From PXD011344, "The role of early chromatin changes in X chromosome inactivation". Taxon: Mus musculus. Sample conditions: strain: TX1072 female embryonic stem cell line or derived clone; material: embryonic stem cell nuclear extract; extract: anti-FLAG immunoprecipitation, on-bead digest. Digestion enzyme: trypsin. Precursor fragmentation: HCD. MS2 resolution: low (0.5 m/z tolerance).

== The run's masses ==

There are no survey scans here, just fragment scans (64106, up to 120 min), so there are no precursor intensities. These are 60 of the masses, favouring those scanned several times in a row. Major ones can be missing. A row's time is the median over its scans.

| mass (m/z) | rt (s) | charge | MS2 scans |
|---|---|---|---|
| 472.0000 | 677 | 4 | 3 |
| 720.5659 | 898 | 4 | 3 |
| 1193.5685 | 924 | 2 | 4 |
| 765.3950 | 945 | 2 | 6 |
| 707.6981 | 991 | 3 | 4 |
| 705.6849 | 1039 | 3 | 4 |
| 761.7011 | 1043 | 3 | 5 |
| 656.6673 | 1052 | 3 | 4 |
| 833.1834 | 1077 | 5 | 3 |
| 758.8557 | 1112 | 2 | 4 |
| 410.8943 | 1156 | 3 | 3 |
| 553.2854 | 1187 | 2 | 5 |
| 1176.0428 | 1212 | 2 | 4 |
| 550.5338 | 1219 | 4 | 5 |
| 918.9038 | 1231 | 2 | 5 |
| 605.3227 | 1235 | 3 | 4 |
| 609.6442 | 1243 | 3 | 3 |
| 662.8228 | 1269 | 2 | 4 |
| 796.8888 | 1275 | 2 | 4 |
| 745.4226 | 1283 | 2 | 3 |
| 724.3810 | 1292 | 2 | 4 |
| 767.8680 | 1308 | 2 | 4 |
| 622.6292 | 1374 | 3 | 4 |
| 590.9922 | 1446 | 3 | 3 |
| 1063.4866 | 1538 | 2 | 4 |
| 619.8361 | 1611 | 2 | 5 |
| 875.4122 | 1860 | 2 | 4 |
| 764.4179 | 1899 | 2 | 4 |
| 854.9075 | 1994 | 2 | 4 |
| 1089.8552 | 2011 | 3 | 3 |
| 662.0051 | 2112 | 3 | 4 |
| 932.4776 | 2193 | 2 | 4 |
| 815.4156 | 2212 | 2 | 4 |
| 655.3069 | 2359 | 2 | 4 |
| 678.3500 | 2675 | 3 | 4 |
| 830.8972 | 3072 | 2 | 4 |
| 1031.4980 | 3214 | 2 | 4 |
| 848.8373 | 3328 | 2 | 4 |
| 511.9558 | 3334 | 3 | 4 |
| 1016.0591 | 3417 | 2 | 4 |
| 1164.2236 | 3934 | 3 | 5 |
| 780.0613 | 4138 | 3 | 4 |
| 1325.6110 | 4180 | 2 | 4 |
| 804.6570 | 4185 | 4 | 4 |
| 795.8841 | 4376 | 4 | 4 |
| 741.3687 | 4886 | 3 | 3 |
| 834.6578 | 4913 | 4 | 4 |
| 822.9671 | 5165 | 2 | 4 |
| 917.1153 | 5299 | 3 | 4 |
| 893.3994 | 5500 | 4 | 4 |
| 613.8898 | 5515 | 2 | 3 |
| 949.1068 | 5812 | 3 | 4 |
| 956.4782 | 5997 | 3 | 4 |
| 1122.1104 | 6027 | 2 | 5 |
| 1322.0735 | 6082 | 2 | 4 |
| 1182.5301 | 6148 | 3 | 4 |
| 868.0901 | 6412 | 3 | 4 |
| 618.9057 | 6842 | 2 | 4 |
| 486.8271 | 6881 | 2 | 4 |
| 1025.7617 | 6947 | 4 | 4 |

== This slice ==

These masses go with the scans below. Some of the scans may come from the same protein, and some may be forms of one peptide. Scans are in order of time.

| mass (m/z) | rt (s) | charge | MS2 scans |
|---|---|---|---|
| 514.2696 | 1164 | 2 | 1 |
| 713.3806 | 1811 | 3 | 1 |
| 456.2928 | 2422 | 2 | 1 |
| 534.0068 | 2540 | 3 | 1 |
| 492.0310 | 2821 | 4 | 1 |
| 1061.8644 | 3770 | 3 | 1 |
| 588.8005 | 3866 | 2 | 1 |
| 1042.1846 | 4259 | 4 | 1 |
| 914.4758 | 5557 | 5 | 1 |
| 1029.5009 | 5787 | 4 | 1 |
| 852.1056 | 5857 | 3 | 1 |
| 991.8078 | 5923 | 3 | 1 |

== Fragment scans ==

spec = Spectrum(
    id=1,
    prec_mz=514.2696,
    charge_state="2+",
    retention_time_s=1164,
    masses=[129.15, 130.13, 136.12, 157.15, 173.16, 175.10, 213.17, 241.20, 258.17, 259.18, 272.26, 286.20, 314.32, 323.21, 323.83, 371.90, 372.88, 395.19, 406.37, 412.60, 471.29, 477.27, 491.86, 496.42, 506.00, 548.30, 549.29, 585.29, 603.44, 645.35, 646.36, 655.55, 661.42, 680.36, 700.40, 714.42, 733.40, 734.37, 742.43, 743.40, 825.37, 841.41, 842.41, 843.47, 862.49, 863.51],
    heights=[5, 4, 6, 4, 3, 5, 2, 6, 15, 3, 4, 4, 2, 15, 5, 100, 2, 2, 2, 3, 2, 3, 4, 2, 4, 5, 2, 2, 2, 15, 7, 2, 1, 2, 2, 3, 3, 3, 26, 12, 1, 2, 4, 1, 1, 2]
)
Fragment ions:
- y1 +R, 175.10
- y5, 477.27
- y6 +A, 548.30
- y7 +P, 645.35
- y7++, 323.21
- y8 +P, 742.43
- y8++, 371.90
- b2 +WV, 286.20
- y1-H2O, 157.15
- a2, 258.17
- y6 isotope, 549.29
- y7 isotope, 646.36
- y8 isotope, 743.40
Shortlist:
- WVPPAASGSR | confident

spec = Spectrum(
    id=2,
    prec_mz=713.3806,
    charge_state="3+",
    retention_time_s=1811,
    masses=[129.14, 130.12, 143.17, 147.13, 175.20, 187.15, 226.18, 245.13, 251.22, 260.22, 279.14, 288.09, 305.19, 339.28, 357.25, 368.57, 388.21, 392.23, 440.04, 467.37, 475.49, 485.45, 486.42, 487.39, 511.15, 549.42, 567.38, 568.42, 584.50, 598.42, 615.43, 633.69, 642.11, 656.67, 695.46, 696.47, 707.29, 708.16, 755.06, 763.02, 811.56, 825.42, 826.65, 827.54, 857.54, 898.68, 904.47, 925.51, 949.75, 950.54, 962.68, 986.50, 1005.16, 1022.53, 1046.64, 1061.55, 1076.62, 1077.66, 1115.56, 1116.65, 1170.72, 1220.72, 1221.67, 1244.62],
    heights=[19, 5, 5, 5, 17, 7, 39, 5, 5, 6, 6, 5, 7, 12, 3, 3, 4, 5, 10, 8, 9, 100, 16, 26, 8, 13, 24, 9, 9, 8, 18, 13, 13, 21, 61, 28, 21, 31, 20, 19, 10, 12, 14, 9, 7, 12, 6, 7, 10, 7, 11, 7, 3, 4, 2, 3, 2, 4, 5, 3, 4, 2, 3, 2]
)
Fragment ions: no assignments
Shortlist: unassigned

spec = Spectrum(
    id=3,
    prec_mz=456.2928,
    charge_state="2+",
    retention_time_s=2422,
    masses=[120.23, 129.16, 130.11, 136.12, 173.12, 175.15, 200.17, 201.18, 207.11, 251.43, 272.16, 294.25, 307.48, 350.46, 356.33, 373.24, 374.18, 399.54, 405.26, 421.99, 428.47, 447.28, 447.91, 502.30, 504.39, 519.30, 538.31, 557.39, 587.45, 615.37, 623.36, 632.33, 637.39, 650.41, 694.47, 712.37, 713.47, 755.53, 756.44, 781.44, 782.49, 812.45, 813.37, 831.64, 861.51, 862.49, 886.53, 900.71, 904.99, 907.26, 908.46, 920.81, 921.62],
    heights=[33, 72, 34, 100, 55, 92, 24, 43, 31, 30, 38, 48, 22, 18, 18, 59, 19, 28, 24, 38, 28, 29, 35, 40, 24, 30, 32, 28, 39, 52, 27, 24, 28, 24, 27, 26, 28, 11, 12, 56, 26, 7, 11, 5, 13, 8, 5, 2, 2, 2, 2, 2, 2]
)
Fragment ions: no assignments
Shortlist: unknown

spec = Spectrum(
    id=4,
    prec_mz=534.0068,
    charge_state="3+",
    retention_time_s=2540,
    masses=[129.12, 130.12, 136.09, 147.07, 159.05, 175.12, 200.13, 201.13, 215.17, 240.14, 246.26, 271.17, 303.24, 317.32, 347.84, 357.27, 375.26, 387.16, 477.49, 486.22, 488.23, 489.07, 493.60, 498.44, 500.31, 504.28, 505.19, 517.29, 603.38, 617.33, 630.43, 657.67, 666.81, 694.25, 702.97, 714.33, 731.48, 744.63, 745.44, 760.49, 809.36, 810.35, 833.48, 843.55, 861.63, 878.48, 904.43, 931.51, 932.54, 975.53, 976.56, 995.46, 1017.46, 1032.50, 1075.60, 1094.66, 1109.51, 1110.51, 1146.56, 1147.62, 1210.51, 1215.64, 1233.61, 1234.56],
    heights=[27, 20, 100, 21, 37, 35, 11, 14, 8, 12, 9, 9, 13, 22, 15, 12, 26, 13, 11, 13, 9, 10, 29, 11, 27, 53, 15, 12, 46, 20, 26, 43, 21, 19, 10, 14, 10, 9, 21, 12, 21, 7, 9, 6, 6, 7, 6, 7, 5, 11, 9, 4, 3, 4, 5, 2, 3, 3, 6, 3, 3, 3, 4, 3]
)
Fragment ions:
- y1 +K, 147.07
- y6, 760.49
- y8 +NG, 931.51
- y10 +SK, 1146.56
- y12++ +LK, 694.25
- b5++, 271.17
- b9++, 477.49
- y1-H2O, 129.12
- y5-NH3, 630.43
- y8 isotope, 932.54
- y10 isotope, 1147.62
Shortlist:
- IVLKSKNGIHLHLK | likely

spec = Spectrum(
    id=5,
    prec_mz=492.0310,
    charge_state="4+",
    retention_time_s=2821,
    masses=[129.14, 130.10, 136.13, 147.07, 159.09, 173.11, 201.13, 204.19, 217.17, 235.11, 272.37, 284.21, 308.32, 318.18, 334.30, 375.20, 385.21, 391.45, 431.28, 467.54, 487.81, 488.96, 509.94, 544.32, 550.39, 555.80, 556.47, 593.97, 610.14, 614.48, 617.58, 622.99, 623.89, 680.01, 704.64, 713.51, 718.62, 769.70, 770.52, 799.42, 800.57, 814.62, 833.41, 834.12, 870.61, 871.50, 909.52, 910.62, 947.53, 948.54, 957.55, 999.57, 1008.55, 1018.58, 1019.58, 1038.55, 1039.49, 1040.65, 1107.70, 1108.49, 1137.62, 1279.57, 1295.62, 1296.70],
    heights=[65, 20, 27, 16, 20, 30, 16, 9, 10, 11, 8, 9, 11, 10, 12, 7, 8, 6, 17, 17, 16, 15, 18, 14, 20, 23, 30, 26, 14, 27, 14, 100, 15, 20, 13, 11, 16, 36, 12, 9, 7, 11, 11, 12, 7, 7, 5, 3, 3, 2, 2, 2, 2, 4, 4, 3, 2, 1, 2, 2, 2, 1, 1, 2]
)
Fragment ions:
- y1 +K, 147.07
- y2 +G, 204.19
- y3 +N, 318.18
- y4 +L, 431.28
- y6++ +HV, 334.30
- y8 +IE, 909.52
- y11 +EKE, 1295.62
- y13++ +IE, 769.70
- y14++ +K, 833.41
- y14+++, 556.47
- y15+++ +L, 593.97
- y16+++ +S, 622.99
- b7, 799.42
- b12++, 718.62
- y1-H2O, 129.14
- a2, 159.09
- prec-H2O++++, 487.81
- y8 isotope, 910.62
Shortlist:
- VSLKIEEKEIEHVLNGK | confident

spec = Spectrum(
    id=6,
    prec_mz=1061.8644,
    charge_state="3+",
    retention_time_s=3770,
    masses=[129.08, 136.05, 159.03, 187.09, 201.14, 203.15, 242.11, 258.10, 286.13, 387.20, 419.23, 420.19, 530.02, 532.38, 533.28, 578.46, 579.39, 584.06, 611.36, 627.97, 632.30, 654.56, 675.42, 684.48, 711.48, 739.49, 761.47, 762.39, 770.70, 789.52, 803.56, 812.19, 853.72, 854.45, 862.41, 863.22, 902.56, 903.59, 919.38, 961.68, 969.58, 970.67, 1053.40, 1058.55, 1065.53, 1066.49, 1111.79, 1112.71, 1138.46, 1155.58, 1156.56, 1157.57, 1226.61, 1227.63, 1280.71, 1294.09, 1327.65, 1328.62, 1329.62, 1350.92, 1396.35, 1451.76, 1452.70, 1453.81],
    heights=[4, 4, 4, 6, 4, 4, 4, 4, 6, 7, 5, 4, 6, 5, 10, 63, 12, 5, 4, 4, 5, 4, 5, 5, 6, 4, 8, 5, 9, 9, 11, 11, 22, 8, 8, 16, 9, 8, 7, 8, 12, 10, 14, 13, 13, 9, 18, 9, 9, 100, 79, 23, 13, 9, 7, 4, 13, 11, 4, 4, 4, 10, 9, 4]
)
Fragment ions: no assignments
Shortlist: unassigned

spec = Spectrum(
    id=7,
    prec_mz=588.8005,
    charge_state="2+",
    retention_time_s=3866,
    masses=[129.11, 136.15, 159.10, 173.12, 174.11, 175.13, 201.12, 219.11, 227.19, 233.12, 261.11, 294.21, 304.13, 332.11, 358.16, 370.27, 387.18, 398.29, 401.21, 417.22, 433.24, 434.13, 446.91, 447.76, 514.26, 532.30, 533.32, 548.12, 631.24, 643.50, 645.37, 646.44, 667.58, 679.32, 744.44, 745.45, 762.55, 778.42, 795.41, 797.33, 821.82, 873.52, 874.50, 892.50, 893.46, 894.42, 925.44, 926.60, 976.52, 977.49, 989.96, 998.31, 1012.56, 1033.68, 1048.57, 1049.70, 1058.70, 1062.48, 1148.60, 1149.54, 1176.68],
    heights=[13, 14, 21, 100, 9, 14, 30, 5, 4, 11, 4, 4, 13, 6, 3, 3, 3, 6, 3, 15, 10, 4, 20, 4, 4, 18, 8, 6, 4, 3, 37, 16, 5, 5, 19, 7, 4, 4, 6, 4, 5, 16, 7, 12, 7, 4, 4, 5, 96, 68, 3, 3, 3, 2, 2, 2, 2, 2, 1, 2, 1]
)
Fragment ions:
- y1 +R, 175.13
- y3 +LE, 417.22
- y5 +LD, 645.37
- y6 +V, 744.44
- y7 +E, 873.52
- y8 +C, 976.52
- b2 +SI, 201.12
- b4 +CE, 433.24
- a2, 173.12
- y2 or b3, 304.13
- y4 or b5, 532.30
- b4 isotope, 434.13
- y5 isotope, 646.44
- y6 isotope, 745.45
- y7 isotope, 874.50
- y8 isotope, 977.49
Shortlist:
- SICEVLDLER | confident

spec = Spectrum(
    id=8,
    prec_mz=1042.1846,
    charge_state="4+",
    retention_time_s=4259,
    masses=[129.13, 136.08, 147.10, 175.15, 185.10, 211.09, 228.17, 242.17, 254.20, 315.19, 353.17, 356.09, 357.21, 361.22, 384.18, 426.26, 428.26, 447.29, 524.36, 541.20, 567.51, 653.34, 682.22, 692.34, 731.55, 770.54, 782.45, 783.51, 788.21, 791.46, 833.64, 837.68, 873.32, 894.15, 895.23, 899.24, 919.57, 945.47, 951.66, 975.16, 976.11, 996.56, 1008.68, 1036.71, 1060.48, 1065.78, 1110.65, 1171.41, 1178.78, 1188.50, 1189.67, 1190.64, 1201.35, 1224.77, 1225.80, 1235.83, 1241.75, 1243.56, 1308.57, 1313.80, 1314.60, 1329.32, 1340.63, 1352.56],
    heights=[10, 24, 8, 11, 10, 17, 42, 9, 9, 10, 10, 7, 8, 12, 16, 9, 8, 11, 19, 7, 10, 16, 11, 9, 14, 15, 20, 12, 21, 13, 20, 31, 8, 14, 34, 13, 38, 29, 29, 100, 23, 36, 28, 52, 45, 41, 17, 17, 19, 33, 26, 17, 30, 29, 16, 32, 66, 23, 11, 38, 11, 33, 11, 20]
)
Fragment ions:
- y1 +R, 175.15
- y2 +W, 361.22
- y3 +Y, 524.36
- y4 +E, 653.34
- y5 +E, 782.45
- y6 +Y, 945.47
- y7 +D, 1060.48
- y8 +Q, 1188.50
- b2 +VQ, 228.17
- b3 +S, 315.19
- b5 +EP, 541.20
- b13++, 791.46
- b21+++, 837.68
- b2-NH3, 211.09
- b4-H2O, 426.26
- b9-H2O, 996.56
- imm(Y), 136.08
- y5 isotope, 783.51
- y8 isotope, 1189.67
Shortlist:
- VQSEPQEESWYDCHRETTASFSDTYQDYEEYWR isolated at M+1 | probable

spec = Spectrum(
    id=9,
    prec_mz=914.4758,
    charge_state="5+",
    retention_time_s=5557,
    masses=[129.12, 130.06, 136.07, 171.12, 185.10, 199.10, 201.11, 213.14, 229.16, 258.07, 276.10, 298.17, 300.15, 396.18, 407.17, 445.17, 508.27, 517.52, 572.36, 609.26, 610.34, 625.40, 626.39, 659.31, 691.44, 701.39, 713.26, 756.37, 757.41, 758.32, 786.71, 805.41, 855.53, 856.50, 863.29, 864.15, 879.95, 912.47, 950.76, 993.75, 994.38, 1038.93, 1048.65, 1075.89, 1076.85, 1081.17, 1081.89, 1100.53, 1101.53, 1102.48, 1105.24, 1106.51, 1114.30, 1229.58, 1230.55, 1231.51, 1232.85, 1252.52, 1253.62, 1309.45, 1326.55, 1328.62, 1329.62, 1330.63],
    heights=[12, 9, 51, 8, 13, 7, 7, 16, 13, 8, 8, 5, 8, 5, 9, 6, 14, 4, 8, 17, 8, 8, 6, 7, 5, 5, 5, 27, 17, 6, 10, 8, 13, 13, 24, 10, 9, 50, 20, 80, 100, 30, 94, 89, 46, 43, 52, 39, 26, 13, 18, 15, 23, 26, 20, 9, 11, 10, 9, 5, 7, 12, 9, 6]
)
Fragment ions: no assignments
Shortlist: unknown

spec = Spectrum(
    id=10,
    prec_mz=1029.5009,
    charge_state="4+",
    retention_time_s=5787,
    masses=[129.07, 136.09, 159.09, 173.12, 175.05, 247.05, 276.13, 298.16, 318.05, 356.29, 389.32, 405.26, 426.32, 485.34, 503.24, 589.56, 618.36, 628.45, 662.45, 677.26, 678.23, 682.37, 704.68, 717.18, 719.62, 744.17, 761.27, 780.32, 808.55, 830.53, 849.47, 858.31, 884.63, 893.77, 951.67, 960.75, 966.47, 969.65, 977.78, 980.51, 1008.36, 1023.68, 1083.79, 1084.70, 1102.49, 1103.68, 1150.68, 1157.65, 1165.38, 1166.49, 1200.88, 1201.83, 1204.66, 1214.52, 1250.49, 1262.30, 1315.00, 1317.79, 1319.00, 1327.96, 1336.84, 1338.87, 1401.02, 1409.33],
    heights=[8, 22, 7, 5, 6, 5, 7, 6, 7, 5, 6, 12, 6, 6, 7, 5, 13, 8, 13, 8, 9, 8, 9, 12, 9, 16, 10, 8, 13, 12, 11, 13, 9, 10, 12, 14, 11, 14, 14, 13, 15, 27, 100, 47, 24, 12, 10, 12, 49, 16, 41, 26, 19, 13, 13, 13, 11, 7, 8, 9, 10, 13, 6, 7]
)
Fragment ions:
- y1 +R, 175.05
- y2 +T, 276.13
- y4 +LN, 503.24
- y5 +D, 618.36
- y7 +LV, 830.53
- y11, 1204.66
- y12 +I, 1317.79
- y18++, 977.78
- y20++ +PD, 1083.79
- y21++ +Y, 1165.38
- y22++ +A, 1200.88
- y23++ +V, 1250.49
- y24++ +E, 1315.00
- y26+++ +N(+0.98)Y, 969.65
- b3 +KLY, 405.26
- b5 +PS, 589.56
- b14++, 858.31
- imm(Y), 136.09
Shortlist:
- KLYPSESYLQN(+0.98)YEVAYPDCSPVHLISEASLVDLNTR | unlikely
- KLYPSESYLQ(+0.98)NYEVAYPDCSPVHLISEASLVDLNTR | unlikely
- KLYPSESYLQNYEVAYPDCSPVHLISEASLVDLNTR isolated at M+1 | unlikely

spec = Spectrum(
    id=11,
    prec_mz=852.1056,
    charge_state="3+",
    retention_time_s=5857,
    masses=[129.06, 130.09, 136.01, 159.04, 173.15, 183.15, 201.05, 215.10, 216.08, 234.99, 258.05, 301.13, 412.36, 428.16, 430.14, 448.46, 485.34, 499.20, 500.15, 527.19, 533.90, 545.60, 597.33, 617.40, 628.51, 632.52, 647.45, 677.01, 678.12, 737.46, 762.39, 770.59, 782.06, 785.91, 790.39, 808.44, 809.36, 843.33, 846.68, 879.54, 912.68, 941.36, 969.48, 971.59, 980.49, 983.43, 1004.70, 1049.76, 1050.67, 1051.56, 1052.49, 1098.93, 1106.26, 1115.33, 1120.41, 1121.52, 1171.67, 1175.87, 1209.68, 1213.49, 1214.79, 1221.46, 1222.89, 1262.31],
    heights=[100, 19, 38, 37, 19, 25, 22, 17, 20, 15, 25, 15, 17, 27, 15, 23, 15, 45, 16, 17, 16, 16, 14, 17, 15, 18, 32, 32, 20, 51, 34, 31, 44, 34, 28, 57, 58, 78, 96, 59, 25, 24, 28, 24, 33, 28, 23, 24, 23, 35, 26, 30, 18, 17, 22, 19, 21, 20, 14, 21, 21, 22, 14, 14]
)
Fragment ions: no assignments
Shortlist: no confident match

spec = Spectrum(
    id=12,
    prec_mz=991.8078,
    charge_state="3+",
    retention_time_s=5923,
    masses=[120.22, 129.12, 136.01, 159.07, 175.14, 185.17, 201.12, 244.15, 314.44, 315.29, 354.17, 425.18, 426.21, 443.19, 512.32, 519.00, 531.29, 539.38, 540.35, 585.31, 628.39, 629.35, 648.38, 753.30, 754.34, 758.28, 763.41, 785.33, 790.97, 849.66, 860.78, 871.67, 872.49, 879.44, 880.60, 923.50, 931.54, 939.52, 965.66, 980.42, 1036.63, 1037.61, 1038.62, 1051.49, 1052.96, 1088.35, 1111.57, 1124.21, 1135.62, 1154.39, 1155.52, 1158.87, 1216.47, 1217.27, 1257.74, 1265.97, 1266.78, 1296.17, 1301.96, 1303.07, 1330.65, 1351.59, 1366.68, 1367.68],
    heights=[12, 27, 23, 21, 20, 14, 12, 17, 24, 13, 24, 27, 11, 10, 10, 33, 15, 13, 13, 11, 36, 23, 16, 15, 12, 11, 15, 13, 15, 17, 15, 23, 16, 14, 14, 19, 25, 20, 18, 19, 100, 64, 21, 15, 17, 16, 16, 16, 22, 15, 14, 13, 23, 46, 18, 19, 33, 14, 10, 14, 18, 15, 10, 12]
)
Fragment ions:
- y1 +R, 175.14
- y4 +YSS, 512.32
- y6 +QI, 753.30
- y8 +SV, 939.52
- y9 +P, 1036.63
- y9++, 519.00
- y10 +V, 1135.62
- y12 +TD, 1351.59
- y14++ +AF, 785.33
- y15++ +K, 849.66
- y21++, 1216.47
- y23++ +AV, 1301.96
- b3 +EGG, 244.15
- b6 +AGA, 443.19
- b5-H2O, 354.17
- b6-H2O, 425.18
- a2, 159.07
- imm(F), 120.22
- imm(Y), 136.01
- y9 isotope, 1037.61
Shortlist:
- EGGAGAVDEDDFIKAFTDVPSVQIYSSR | confident

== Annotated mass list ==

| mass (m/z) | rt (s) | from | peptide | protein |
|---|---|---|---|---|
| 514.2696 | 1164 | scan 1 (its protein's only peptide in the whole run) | WVPPAASGSR | Rad51ap1 (rests on one peptide) |
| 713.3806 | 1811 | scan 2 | unknown | - |
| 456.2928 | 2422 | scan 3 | unknown | - |
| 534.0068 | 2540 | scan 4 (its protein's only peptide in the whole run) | IVLKSKNGIHLHLK (uncertain) | Cyp4a12a (or a close relative), if the peptide is right (rests on one peptide) |
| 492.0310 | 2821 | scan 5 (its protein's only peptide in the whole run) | VSLKIEEKEIEHVLNGK | Cdc6 (rests on one peptide) |
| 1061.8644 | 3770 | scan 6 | unknown | - |
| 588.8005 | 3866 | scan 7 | SICEVLDLER | Dek |
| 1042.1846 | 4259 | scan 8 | VQSEPQEESWYDCHRETTASFSDTYQDYEEYWR isolated at M+1 | Ddx20 |
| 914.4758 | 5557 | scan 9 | unknown | - |
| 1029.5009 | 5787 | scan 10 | KLYPSESYLQN(+0.98)YEVAYPDCSPVHLISEASLVDLNTR (only a guess) | Mtarc2, if the peptide is right |
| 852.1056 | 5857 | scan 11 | unknown | - |
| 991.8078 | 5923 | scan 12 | EGGAGAVDEDDFIKAFTDVPSVQIYSSR | Clasp2 |